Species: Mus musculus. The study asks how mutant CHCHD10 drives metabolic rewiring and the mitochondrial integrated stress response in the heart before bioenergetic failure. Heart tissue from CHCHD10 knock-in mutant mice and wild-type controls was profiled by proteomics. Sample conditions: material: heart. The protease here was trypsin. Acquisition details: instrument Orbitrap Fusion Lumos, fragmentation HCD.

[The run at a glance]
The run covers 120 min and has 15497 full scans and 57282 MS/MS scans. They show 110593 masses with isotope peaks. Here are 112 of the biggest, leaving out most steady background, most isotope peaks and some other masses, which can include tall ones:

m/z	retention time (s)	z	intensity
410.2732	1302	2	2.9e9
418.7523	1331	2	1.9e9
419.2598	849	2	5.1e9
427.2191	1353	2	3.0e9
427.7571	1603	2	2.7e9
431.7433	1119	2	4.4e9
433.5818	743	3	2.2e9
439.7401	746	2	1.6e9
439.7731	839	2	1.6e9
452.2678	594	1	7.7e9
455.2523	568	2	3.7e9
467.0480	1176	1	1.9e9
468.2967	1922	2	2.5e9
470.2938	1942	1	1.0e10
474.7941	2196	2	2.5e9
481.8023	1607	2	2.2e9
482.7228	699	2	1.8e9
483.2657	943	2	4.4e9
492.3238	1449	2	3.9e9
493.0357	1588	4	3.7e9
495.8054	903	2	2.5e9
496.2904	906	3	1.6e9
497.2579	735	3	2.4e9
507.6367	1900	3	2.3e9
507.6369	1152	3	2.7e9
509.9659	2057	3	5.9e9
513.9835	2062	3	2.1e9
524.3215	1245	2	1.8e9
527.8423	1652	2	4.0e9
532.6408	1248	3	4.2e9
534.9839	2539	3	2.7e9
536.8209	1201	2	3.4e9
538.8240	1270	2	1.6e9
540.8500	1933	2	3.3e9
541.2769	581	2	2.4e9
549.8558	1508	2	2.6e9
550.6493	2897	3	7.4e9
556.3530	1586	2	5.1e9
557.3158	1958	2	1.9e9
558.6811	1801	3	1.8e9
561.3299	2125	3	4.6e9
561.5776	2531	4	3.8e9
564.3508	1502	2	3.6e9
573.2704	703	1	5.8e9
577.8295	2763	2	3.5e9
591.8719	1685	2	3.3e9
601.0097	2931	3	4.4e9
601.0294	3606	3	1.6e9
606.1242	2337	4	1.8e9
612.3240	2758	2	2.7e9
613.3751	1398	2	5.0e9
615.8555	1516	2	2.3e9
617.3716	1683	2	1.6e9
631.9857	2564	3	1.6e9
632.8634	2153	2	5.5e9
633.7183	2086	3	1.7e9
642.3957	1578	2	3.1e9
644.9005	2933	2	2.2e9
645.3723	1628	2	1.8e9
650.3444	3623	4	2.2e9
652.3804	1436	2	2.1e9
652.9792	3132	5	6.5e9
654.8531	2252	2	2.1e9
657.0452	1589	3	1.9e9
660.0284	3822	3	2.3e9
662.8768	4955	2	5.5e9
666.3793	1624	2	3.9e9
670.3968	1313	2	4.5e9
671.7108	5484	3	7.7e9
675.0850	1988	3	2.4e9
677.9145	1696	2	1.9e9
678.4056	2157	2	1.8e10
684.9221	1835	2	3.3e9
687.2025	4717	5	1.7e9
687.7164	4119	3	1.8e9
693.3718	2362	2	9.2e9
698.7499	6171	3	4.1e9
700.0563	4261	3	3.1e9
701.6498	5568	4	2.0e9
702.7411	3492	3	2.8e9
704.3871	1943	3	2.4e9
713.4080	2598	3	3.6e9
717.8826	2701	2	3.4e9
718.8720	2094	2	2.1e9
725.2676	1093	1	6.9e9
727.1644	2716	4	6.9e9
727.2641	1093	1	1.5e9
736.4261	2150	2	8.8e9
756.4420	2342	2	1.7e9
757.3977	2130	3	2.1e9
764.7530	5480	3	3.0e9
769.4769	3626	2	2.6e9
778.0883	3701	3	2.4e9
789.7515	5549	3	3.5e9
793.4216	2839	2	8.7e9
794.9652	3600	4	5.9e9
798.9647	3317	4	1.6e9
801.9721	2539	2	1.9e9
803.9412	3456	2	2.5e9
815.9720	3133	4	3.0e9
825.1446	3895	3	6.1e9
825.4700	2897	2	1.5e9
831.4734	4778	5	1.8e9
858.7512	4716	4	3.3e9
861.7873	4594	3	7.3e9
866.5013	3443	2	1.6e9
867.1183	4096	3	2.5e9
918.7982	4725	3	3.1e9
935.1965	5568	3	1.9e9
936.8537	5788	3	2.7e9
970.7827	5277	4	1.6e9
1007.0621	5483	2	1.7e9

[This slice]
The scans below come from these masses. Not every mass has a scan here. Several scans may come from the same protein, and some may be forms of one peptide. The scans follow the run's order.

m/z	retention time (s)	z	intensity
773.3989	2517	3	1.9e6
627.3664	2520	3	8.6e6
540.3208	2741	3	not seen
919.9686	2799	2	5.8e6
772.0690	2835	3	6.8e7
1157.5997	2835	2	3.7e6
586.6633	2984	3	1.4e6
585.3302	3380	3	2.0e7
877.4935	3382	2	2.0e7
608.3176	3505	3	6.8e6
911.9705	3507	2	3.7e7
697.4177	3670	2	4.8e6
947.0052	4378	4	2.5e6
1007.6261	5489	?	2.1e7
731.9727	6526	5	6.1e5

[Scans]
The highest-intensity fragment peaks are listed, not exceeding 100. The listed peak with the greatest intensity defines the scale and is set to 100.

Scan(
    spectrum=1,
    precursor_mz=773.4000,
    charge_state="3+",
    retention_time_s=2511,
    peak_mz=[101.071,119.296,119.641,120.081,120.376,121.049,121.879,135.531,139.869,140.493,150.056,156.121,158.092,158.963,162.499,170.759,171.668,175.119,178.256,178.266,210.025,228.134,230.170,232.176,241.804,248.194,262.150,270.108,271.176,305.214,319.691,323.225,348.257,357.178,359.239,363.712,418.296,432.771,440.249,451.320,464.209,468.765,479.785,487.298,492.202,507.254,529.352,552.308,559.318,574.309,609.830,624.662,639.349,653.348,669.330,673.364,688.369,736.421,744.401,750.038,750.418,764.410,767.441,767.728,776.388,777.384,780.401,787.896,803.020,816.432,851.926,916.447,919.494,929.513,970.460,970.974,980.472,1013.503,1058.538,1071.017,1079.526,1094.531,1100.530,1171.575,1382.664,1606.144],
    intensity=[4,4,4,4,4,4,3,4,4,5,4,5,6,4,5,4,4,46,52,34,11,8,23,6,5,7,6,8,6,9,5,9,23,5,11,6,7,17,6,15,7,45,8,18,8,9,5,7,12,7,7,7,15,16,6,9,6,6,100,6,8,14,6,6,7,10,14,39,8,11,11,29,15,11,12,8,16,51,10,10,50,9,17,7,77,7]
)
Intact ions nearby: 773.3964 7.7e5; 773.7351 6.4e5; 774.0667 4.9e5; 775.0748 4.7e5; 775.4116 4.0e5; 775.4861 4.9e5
Fragment assignments:
immonium Q 101.07
y1-NH3 158.09
y1 175.12
int PGD 270.11
y2-NH3 271.18
cleaved tag 305.21
y3 359.24
b5++ 468.77
y4 487.30
y10++ 507.25
b2 552.31
b7++ 574.31
b8++ 609.83
b9++ 653.35
y6 673.36
y7 744.40
prec-NH3+++ 767.73
b12++ 787.90
b14++ 851.93
y9 916.45
b5-NH3 919.49
y18-NH3++ 970.46
b16++ 980.47
y10 1013.50
y11 1100.53
y12 1171.58
y14 1382.66
Possible peptides: {"[TMTpro]-GW[Trp->Kynurenin]LRDPNASPGDAGEQAIR": "85%"}
From: Vinculin (Vcl, Q64727)

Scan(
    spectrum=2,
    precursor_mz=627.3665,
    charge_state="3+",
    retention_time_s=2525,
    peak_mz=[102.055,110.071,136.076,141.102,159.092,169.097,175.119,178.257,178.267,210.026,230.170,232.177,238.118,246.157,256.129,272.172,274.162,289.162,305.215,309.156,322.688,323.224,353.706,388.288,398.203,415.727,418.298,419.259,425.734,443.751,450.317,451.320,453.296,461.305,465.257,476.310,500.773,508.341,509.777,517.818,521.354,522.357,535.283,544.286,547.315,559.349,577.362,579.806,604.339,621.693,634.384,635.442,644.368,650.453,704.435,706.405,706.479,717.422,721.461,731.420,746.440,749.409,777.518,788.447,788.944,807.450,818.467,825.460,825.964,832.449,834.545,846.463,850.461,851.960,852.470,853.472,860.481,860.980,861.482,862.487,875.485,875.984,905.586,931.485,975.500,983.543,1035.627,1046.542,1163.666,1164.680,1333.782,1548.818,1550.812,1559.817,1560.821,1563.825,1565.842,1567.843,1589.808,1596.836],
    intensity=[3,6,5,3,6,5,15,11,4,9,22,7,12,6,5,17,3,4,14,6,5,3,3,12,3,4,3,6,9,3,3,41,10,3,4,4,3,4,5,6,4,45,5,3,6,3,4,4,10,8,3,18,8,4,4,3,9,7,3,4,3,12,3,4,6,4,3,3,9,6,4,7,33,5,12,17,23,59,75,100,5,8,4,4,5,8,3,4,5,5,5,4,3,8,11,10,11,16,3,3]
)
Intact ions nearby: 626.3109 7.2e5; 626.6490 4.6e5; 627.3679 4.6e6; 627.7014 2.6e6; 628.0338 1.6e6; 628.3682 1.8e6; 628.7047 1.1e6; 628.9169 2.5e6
Fragment assignments:
immonium E 102.06
y1 175.12
y2 289.16
cleaved tag 305.22
b1 419.26
y5++ 453.30
y6++ 517.82
b2 547.32
b3 604.34
prec-NH3+++ 621.69
y3-NH3 704.44
b4 717.42
y3 721.46
y10++ 731.42
a5 818.47
y4 834.55
b5 846.46
y5 905.59
b6 975.50
b7 1046.54
y7 1163.67
y7 M+1 1164.68
y9 1333.78
Possible peptides: {"[TMTpro]-NQGIEEALK[TMTpro]NR": "90%"}
From: Vinculin (Vcl, Q64727)

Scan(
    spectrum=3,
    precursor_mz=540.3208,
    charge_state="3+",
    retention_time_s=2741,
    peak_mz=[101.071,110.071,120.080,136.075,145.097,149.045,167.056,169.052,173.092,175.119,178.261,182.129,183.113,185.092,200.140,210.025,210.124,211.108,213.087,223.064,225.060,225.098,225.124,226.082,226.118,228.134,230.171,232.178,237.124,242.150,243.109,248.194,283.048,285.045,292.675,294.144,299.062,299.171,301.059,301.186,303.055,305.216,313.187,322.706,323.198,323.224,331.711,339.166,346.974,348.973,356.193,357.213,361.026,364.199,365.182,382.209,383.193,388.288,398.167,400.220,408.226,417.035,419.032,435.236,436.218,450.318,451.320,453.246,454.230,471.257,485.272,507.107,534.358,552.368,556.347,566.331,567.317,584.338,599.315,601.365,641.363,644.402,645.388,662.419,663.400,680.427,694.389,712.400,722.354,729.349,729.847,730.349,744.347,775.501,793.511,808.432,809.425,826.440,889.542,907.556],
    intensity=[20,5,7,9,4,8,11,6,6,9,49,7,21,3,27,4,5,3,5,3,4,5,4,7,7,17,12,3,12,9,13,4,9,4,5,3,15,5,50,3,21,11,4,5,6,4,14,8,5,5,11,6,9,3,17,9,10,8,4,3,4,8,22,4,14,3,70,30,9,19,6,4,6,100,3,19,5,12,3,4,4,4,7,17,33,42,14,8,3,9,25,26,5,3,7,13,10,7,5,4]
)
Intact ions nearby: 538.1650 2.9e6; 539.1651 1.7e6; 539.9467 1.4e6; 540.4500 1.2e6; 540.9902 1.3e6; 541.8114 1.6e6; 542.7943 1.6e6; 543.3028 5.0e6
Fragment assignments:
a1 101.07
int AT-CO 145.10
int AT 173.09
a2 200.14
b2-H2O 210.12
b2-NH3 211.11
b2 228.13
int LQ 242.15
int QN 243.11
b3 299.17
cleaved tag 305.22
int ALQ 313.19
y3-H2O++ 331.71
int LQN 356.19
int ATAL 357.21
b4-H2O 382.21
b4-NH3 383.19
b4 400.22
y1 451.32
b5-H2O 453.25
b5-NH3 454.23
b5 471.26
y2-H2O 534.36
y2 552.37
a6 556.35
b6-H2O 566.33
b6-NH3 567.32
b6 584.34
y8-H2O++ 601.37
y3-H2O 662.42
y3-NH3 663.40
y3 680.43
b7-H2O 694.39
b7 712.40
y4-H2O 775.50
y4 793.51
b8-H2O 808.43
b8 826.44
y5-H2O 889.54
y5 907.56
Possible peptides: {"QVATALQNLQTK[TMTpro]": "99%"}
From: Vinculin (Vcl, Q64727)

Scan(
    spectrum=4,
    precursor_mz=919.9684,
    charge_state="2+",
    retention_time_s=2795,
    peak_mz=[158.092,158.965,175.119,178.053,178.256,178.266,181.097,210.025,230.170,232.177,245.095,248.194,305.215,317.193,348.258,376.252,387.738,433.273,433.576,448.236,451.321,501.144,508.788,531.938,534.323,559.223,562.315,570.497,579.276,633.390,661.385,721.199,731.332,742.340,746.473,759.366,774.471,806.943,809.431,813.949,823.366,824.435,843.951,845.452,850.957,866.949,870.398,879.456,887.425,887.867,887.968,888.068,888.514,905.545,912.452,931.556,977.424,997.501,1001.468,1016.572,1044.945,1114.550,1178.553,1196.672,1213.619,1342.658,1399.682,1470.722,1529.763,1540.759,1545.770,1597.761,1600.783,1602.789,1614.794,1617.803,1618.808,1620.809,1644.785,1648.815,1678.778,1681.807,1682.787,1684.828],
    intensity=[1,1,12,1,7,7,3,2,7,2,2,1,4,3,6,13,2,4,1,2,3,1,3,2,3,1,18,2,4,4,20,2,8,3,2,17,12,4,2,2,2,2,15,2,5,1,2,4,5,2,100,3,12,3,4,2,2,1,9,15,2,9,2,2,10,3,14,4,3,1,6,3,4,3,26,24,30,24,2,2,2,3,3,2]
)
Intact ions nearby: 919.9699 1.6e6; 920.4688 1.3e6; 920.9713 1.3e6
Fragment assignments:
y1-NH3 158.09
y1 175.12
cleaved tag 305.22
y3 317.19
a1 348.26
b1 376.25
b2 433.27
y4 448.24
a3 534.32
b3 562.32
y5 579.28
a4 633.39
b4 661.39
a5 746.47
y7-CH4SO 759.37
b5 774.47
y7 823.37
y8-CH4SO 887.43
prec-CH4SO++ 887.97
b6 888.51
y9-CH4SO 1001.47
b7 1016.57
y10-CH4SO 1114.55
y10 1178.55
y11-CH4SO 1213.62
y12-CH4SO 1342.66
y13-CH4SO 1399.68
Possible peptides: {"[TMTpro]-AGEVINQPM[Oxidation]MMAAR": "95%"}
From: Vinculin (Vcl, Q64727)

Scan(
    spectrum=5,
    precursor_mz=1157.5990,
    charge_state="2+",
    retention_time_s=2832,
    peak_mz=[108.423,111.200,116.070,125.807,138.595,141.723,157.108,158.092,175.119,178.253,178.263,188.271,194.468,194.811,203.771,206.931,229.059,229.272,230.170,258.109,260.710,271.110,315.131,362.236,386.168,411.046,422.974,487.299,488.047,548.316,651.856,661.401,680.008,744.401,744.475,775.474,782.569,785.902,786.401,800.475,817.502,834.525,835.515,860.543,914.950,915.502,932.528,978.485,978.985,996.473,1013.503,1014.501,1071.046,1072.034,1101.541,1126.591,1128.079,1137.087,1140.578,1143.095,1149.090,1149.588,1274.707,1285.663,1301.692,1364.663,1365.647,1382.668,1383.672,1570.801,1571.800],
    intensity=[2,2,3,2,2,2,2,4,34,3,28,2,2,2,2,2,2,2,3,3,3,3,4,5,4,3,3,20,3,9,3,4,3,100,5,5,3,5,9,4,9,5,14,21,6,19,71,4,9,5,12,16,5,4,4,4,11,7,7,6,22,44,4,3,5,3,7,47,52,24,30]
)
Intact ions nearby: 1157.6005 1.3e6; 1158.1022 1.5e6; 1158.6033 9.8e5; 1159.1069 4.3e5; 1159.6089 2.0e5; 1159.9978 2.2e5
Relative to scan 1, this peptide measures about 3.99 Da lighter. Recurring here: that scan's y1, y4, y7, y10 and y14. Moved by the same mass, divided by the ion's charge: that scan's b2 to 548.32, b12++ to 785.90, b16++ to 978.49.
Fragment assignments:
y1-H2O 157.11
y1-NH3 158.09
y1 175.12
int EQ 258.11
int GEQ 315.13
b1 362.24
int AGEQ 386.17
y4 487.30
b2 548.32
b3 661.40
y7 744.40
b12++ 785.90
b12++ M+1 786.40
b4-NH3 800.48
b4 817.50
b5-NH3 915.50
b5 932.53
b16++ 978.49
b16++ M+1 978.99
y10-NH3 996.47
y10 1013.50
b7-NH3 1126.59
prec-NH3++ 1149.09
prec-NH3++ M+1 1149.59
b9 1301.69
y14-H2O 1364.66
y14-NH3 1365.65
y14 1382.67
y14 M+1 1383.67
b12 1570.80
b12 M+1 1571.80
Possible peptides: {"[TMTpro]-GWLRDPNASPGDAGEQAIR": "99%"}
From: Vinculin (Vcl, Q64727)

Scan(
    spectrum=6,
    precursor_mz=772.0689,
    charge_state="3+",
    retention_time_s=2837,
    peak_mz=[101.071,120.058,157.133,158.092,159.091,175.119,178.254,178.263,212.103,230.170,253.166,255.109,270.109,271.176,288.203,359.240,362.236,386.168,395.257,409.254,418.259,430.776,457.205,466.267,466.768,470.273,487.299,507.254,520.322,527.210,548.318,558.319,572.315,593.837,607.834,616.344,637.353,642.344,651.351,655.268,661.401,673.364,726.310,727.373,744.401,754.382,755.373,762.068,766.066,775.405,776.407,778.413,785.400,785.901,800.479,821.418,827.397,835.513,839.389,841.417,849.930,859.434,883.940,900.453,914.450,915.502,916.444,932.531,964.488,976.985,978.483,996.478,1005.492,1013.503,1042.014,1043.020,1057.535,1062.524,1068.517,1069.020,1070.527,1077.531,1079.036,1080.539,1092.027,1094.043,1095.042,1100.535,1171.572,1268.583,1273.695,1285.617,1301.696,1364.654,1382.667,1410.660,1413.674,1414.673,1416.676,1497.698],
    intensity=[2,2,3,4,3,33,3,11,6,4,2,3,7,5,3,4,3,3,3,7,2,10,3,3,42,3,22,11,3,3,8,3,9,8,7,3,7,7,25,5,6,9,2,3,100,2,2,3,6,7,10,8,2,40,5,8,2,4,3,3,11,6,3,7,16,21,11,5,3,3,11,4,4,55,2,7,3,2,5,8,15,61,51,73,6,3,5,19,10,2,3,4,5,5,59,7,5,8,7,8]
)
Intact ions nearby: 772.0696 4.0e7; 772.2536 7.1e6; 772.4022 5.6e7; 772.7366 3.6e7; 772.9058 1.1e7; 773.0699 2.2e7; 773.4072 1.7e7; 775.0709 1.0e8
The same neutral mass as scan 5, at another charge and at about the same time. Recurring here: that scan's b9, b12++, b16++, y1, y4, y7, y10 and y14.
Fragment assignments:
immonium Q 101.07
y1-NH3 158.09
immonium W 159.09
y1 175.12
int PN 212.10
int PGD 270.11
y2-NH3 271.18
y2 288.20
y3 359.24
b1 362.24
int AGEQ 386.17
b4++ 409.25
b5++ 466.77
y4-NH3 470.27
y4 487.30
y10++ 507.25
a2 520.32
int PGDAGE 527.21
b2 548.32
b7++ 572.32
b8++ 607.83
y5 616.34
b9-H2O++ 642.34
b9++ 651.35
b3 661.40
y6 673.36
y7-NH3 727.37
y7 744.40
prec-H2O+++ 766.07
b12++ 785.90
b4-NH3 800.48
b13++ 821.42
y16++ 827.40
y8-H2O 841.42
b14++ 849.93
y8 859.43
y17++ 883.94
b15++ 914.45
b5-NH3 915.50
y9 916.44
b5 932.53
y18++ 976.99
b16++ 978.48
y10-NH3 996.48
b17-NH3++ 1005.49
y10 1013.50
y11 1100.54
y12 1171.57
y13-NH3 1268.58
a9 1273.70
y13 1285.62
b9 1301.70
y14-H2O 1364.65
y14 1382.67
y15 1497.70
Possible peptides: {"[TMTpro]-GWLRDPNASPGDAGEQAIR": "99%"}
From: Vinculin (Vcl, Q64727)

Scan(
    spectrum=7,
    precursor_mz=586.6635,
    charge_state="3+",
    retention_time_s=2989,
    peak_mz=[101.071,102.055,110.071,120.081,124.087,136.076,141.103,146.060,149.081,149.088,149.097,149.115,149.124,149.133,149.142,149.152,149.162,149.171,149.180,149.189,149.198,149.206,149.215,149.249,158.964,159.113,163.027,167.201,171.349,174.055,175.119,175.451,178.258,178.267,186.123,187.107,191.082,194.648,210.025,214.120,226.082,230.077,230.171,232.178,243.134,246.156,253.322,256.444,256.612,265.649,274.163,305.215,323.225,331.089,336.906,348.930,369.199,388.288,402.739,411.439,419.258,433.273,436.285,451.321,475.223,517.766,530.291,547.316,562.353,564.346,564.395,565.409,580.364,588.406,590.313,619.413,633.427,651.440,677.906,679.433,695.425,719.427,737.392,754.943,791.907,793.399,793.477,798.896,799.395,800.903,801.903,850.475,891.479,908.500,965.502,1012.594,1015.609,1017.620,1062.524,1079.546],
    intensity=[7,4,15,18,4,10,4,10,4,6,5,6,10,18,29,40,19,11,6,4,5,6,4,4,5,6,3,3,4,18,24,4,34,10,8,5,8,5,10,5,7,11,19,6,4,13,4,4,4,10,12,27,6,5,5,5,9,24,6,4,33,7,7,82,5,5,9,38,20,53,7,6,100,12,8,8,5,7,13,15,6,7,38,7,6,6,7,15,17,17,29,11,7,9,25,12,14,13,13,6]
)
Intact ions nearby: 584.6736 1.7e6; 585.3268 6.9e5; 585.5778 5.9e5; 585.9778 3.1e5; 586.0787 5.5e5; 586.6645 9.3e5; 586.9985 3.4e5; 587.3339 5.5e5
Fragment assignments:
immonium Q 101.07
immonium E 102.06
cleaved tag 305.22
b1 419.26
y1 451.32
b2-NH3 530.29
b2 547.32
y2-H2O 562.35
y2 580.36
y3 679.43
b3 737.39
y4 793.48
b4 850.48
y5-NH3 891.48
y5 908.50
b5 965.50
b6-NH3 1062.52
b6 1079.55
Possible peptides: {"[TMTpro]-NQW[Trp->Kynurenin]IDNVEK[TMTpro]": "90%"}
From: Vinculin (Vcl, Q64727)

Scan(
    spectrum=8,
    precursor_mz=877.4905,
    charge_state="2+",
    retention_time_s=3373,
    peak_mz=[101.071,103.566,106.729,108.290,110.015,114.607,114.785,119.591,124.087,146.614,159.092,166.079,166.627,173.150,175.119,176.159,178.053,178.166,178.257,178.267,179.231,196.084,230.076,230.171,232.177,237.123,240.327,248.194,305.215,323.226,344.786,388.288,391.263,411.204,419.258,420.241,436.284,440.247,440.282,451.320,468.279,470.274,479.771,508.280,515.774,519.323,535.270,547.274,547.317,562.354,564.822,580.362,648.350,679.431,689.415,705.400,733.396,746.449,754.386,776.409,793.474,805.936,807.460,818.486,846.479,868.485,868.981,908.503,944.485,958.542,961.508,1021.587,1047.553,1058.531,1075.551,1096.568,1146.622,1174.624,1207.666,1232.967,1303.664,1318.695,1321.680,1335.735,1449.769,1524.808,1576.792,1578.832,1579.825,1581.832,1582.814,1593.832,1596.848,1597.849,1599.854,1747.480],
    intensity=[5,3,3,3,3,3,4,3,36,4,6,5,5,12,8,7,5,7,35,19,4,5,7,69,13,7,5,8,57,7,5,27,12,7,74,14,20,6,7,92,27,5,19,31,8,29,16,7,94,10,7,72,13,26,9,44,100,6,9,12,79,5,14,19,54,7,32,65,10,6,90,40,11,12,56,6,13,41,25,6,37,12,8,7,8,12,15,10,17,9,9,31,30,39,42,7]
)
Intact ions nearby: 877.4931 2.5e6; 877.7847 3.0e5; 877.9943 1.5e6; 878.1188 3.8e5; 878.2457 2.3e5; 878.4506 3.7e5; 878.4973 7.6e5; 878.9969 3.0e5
Against scan 7, this peptide measures about 4.00 Da lighter. The peaks in common include that scan's b1, b2, y1, y2, y3, y4 and y5. Shifted by that mass: scan 7's b3 to 733.40, b4 to 846.48, b5 to 961.51, b6 to 1075.55.
Fragment assignments:
immonium Q 101.07
immonium W 159.09
int DN 230.08
cleaved tag 305.22
a1 391.26
b1 419.26
y1 451.32
a2 519.32
b2 547.32
y2-H2O 562.35
y2 580.36
y3 679.43
a3 705.40
b3 733.40
y4 793.47
a4 818.49
b4 846.48
prec-H2O++ 868.49
prec-NH3++ 868.98
y5 908.50
b5-NH3 944.49
b5 961.51
y6 1021.59
a6 1047.55
b6-NH3 1058.53
b6 1075.55
a7 1146.62
b7 1174.62
y7 1207.67
b8 1303.66
y8-NH3 1318.70
y8 1335.74
Possible peptides: {"[TMTpro]-NQWIDNVEK[TMTpro]": "99%"}
From: Vinculin (Vcl, Q64727)

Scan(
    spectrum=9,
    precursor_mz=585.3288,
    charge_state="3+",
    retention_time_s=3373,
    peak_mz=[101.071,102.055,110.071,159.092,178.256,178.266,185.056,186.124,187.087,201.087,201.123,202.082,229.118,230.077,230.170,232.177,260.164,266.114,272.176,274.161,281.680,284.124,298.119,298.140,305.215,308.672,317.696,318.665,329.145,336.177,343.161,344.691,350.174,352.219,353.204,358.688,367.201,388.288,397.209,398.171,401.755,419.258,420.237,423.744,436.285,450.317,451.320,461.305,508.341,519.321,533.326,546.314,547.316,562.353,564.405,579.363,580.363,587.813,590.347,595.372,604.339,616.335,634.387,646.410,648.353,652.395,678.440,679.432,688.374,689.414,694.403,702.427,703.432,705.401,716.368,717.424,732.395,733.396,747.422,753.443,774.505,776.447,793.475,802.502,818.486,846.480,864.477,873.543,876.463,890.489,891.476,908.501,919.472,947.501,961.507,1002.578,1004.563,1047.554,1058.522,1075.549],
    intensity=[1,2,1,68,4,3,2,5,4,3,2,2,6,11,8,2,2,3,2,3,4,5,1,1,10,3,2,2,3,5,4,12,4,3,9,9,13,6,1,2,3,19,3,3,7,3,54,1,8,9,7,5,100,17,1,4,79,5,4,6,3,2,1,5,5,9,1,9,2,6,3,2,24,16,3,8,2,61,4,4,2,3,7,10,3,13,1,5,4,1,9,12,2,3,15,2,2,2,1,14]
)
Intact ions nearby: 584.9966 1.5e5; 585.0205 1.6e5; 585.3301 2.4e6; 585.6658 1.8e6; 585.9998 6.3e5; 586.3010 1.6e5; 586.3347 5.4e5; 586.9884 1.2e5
The same neutral mass as scan 8, at another charge and at about the same time. Shared peaks include scan 8's b4, b5, b6, y1, y2, y3, y4 and y5.
Fragment assignments:
immonium Q 101.07
immonium E 102.06
immonium W 159.09
int ID-CO 201.12
int DN-CO 202.08
int ID 229.12
int DN 230.08
y2-H2O++ 281.68
cleaved tag 305.22
int DNV 329.15
int IDN 343.16
b1 419.26
y1 451.32
a2 519.32
b2 547.32
y2-H2O 562.35
y2 580.36
y7++ 604.34
y3 679.43
a3 705.40
b3-NH3 716.37
b3 733.40
y4-NH3 776.45
y4 793.48
a4 818.49
b4 846.48
y5-H2O 890.49
y5-NH3 891.48
y5 908.50
b5 961.51
y6-NH3 1004.56
a6 1047.55
b6-NH3 1058.52
b6 1075.55
Possible peptides: {"[TMTpro]-NQWIDNVEK[TMTpro]": "99%"}
From: Vinculin (Vcl, Q64727)

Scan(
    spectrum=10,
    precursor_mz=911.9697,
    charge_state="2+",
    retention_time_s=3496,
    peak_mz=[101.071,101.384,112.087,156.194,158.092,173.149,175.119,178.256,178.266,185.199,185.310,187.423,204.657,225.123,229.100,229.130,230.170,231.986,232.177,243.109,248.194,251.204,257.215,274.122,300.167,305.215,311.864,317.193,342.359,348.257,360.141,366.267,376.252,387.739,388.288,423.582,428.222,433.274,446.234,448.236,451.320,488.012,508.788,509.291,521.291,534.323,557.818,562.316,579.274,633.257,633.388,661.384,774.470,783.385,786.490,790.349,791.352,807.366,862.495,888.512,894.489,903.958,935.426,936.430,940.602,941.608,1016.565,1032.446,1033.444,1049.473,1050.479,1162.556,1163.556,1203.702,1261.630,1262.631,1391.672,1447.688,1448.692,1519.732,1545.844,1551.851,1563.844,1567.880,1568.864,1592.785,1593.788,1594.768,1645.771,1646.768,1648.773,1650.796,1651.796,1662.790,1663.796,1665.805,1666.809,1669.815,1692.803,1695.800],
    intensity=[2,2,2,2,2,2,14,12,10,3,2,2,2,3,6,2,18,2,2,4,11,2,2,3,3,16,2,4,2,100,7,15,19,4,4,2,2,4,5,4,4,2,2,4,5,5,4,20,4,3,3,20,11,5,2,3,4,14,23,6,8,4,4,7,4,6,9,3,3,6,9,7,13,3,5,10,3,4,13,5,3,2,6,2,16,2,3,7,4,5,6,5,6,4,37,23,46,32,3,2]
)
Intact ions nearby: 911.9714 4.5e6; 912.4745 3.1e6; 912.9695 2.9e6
Relative to scan 4, this peptide measures about 16.00 Da lighter. Recurring here: that scan's b4, b5, b6, b7, y1, y3, y4 and y5. Moved by the same mass: that scan's y7 to 807.37, y10 to 1162.56.
Fragment assignments:
immonium Q 101.07
immonium R-NH3 112.09
y1-NH3 158.09
y1 175.12
y2-NH3 229.13
int MAA 274.12
y3-NH3 300.17
cleaved tag 305.22
y3 317.19
a1 348.26
int PMM 360.14
b1 376.25
b2 433.27
y4 448.24
a3 534.32
b3 562.32
y5 579.27
int PMMMAA 633.26
a4 633.39
b4 661.38
b5 774.47
y7-NH3 790.35
y7 807.37
b6 888.51
y8 935.43
b7 1016.57
y9-NH3 1032.45
y9-NH3 M+1 1033.44
y9 1049.47
y10 1162.56
y11 1261.63
y13 1447.69
Possible peptides: {"[TMTpro]-AGEVINQPMMMAAR": "99%"}
From: Vinculin (Vcl, Q64727)

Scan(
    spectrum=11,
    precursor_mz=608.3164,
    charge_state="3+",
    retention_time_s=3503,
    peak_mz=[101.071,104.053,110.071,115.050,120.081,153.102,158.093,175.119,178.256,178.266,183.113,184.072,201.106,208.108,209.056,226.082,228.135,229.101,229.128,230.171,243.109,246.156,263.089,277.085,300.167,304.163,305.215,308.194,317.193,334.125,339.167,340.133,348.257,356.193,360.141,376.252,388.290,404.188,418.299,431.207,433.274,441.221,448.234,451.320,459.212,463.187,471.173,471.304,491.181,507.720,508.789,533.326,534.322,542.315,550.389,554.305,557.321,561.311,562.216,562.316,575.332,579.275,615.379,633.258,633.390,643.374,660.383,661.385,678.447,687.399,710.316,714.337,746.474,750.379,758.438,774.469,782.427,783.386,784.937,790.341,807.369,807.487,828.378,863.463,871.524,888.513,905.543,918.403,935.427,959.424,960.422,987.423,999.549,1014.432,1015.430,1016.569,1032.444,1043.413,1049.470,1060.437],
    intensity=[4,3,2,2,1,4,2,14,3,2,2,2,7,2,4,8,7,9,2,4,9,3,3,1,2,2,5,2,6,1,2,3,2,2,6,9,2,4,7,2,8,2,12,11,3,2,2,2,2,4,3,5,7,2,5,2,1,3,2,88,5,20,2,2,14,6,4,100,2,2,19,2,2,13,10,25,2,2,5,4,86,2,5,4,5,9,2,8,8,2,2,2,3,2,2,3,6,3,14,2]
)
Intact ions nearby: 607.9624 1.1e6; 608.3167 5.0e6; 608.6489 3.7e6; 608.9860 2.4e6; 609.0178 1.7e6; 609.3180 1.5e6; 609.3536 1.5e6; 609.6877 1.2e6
The same neutral mass as scan 10, at another charge and at about the same time. Shared peaks include scan 10's b7, y1, y3, y4, y5, y7, y8 and y9.
Fragment assignments:
immonium Q 101.07
immonium M 104.05
y1-NH3 158.09
y1 175.12
int PM-CO 201.11
int IN 228.14
int PM 229.10
y2-NH3 229.13
int NQ 243.11
y2 246.16
int MM 263.09
y3-NH3 300.17
cleaved tag 305.22
y3 317.19
int MMA 334.13
a1 348.26
int INQ 356.19
int PMM 360.14
b1 376.25
y7++ 404.19
y4-NH3 431.21
b2 433.27
y4 448.23
int PMMM 491.18
a3 534.32
int PMMMA 562.22
b3 562.32
y5 579.28
int PMMMAA 633.26
a4 633.39
b4-H2O 643.37
b4 661.39
y6 710.32
a5 746.47
b5 774.47
y7-NH3 790.34
y7 807.37
b6 888.51
y8-NH3 918.40
y8 935.43
b7-NH3 999.55
b7 1016.57
y9-NH3 1032.44
y9 1049.47
Possible peptides: {"[TMTpro]-AGEVINQPMMMAAR": "99%"}
From: Vinculin (Vcl, Q64727)
Apparently also in the isolation window: [TMTpro]-LDPGAIM[Oxidation]EQVK[TMTpro] (3+, m/z 609.02): y1 451.32, b2 533.33, y2 550.39, y3 678.45, b4 687.40, b5 758.44, y4 807.49, b6 871.52

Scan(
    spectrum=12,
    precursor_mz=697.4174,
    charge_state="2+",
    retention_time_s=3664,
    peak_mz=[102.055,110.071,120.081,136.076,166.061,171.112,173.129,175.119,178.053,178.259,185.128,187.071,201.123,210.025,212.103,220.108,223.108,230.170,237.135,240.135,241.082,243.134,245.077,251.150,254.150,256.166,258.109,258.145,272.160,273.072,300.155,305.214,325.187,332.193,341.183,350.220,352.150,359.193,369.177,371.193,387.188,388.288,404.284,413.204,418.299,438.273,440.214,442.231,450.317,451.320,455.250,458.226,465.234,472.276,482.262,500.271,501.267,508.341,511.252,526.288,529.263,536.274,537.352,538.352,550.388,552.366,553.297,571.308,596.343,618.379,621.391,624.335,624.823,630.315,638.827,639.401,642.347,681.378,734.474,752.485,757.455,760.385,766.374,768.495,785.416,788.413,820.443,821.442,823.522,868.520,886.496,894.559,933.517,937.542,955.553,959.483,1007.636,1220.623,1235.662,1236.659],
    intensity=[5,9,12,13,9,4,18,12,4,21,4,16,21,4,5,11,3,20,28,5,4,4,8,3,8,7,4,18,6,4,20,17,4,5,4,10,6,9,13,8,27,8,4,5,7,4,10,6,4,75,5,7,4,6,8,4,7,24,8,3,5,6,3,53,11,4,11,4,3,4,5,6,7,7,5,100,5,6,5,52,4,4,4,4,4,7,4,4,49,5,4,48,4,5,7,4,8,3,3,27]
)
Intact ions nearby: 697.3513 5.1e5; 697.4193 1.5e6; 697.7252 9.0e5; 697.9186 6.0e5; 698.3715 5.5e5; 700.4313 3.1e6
Fragment assignments:
immonium E 102.06
int LG 171.11
a2 173.13
int IA 185.13
int GE 187.07
b2 201.12
b3-H2O 240.14
int EI 243.13
int IAA 256.17
b3 258.15
int LGE 300.16
cleaved tag 305.21
a4 359.19
b4-H2O 369.18
int GEIA 371.19
b4 387.19
y1 451.32
a5 472.28
b5-H2O 482.26
b5 500.27
y2 538.35
b6-H2O 553.30
b6 571.31
y3-H2O 621.39
b7-H2O 624.34
y3 639.40
b7 642.35
y4-H2O 734.47
y4 752.49
y5 823.52
y6 894.56
y7 1007.64
Possible peptides: {"SLGEIAALTSK[TMTpro]": "99%"}
From: Vinculin (Vcl, Q64727)

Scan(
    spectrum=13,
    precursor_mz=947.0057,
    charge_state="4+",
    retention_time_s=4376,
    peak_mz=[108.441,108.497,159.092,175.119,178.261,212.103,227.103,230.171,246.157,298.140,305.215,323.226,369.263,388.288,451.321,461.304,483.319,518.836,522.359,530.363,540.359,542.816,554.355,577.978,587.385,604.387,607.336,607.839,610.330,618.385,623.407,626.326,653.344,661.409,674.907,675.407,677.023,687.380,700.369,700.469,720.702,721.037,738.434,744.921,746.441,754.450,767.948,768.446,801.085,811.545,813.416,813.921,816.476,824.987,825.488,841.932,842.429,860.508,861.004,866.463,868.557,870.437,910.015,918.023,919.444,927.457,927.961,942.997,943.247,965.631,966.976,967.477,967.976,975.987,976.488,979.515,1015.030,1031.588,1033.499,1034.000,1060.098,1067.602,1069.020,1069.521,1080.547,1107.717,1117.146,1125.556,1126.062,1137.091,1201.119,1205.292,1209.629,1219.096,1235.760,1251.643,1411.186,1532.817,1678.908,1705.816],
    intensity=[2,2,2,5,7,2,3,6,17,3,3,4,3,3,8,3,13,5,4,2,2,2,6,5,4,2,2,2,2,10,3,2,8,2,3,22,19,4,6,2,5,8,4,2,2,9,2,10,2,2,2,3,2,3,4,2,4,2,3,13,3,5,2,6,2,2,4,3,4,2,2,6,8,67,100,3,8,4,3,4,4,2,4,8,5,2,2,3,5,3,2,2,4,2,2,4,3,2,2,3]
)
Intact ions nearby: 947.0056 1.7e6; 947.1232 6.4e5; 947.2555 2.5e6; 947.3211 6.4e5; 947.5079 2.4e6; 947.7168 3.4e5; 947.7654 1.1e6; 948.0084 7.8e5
Fragment assignments:
immonium W 159.09
y1 175.12
int GGP 212.10
y2 246.16
cleaved tag 305.22
b1++ 369.26
b3++ 483.32
b4++ 518.84
y10++ 542.82
b5++ 554.36
y11++ 607.34
y11++ M+1 607.84
b6++ 618.39
b7++ 675.41
y7 687.38
y13++ 700.37
b8++ 768.45
y15++ 813.42
y15++ M+1 813.92
b9-NH3++ 816.48
b9++ 824.99
b9++ M+1 825.49
y16++ 841.93
y16++ M+1 842.43
b10++ 860.51
b10++ M+1 861.00
y17++ 870.44
b11++ 918.02
y18++ 927.46
y18++ M+1 927.96
b3 965.63
y19-H2O++ 966.98
y19-NH3++ 967.48
y19-NH3++ M+1 967.98
y19++ 975.99
y19++ M+1 976.49
y20++ 1033.50
y20++ M+1 1034.00
y10-NH3 1067.60
y21++ 1069.02
y21++ M+1 1069.52
y22++ 1125.56
y22++ M+1 1126.06
b6 1235.76
Possible peptides: {"[TMTpro]-K[TMTpro]IDAAQNWLADPNGGPEGEEQIRGALAEAR": "99%"}
From: Vinculin (Vcl, Q64727)

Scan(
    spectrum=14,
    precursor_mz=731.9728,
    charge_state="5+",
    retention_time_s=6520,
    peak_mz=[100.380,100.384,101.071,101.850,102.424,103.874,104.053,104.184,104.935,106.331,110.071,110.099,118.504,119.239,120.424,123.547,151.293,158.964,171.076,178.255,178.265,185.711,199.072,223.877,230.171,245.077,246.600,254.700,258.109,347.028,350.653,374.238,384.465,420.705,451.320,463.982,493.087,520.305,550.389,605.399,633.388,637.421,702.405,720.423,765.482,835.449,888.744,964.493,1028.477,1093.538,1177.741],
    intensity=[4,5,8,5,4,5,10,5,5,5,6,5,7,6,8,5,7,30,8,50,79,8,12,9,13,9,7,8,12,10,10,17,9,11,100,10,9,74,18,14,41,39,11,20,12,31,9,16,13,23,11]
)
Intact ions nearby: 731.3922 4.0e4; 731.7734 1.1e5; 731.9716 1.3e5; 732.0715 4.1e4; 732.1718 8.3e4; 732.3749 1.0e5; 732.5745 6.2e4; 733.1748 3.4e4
Fragment assignments:
immonium Q 101.07
immonium M 104.05
immonium H 110.07
int DE 245.08
int EQ 258.11
y4-H2O++ 374.24
y1 451.32
b2 520.31
y2 550.39
a3 605.40
b3 633.39
y3 637.42
b4-H2O 702.41
b4 720.42
y4 765.48
b5 835.45
b6 964.49
b7 1093.54
Possible peptides: {"[TMTpro]-TNISDEESEQATEMLVHNAQNLMQSVK[TMTpro] with an M+1 precursor": "85%"}
From: Vinculin (Vcl, Q64727)

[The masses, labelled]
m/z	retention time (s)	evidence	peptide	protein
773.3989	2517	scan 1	[TMTpro]-GW[Trp->Kynurenin]LRDPNASPGDAGEQAIR	Vcl
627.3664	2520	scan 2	[TMTpro]-NQGIEEALK[TMTpro]NR	Vcl
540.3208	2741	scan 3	QVATALQNLQTK[TMTpro]	Vcl
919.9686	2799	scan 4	[TMTpro]-AGEVINQPM[Oxidation]MMAAR	Vcl
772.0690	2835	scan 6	[TMTpro]-GWLRDPNASPGDAGEQAIR	Vcl
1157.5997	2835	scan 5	[TMTpro]-GWLRDPNASPGDAGEQAIR	Vcl
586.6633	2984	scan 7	[TMTpro]-NQW[Trp->Kynurenin]IDNVEK[TMTpro]	Vcl
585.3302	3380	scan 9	[TMTpro]-NQWIDNVEK[TMTpro]	Vcl
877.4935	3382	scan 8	[TMTpro]-NQWIDNVEK[TMTpro]	Vcl
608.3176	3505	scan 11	[TMTpro]-AGEVINQPMMMAAR	Vcl
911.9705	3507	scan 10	[TMTpro]-AGEVINQPMMMAAR	Vcl
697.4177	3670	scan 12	SLGEIAALTSK[TMTpro]	Vcl
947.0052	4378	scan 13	[TMTpro]-K[TMTpro]IDAAQNWLADPNGGPEGEEQIRGALAEAR	Vcl
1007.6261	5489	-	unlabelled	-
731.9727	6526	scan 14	[TMTpro]-TNISDEESEQATEMLVHNAQNLMQSVK[TMTpro] with an M+1 precursor	Vcl

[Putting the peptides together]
- Scans 1, 2, 3, 4, 5, 6, 7, 8, 9, 10, 11, 12, 13 and 14: 8 peptides of Vinculin (Vcl, Q64727). These scans cover residues 220-230, 282-300, 387-416, 434-444, 465-476, 700-708, 890-903 and 1009-1035 of its 1066 residues.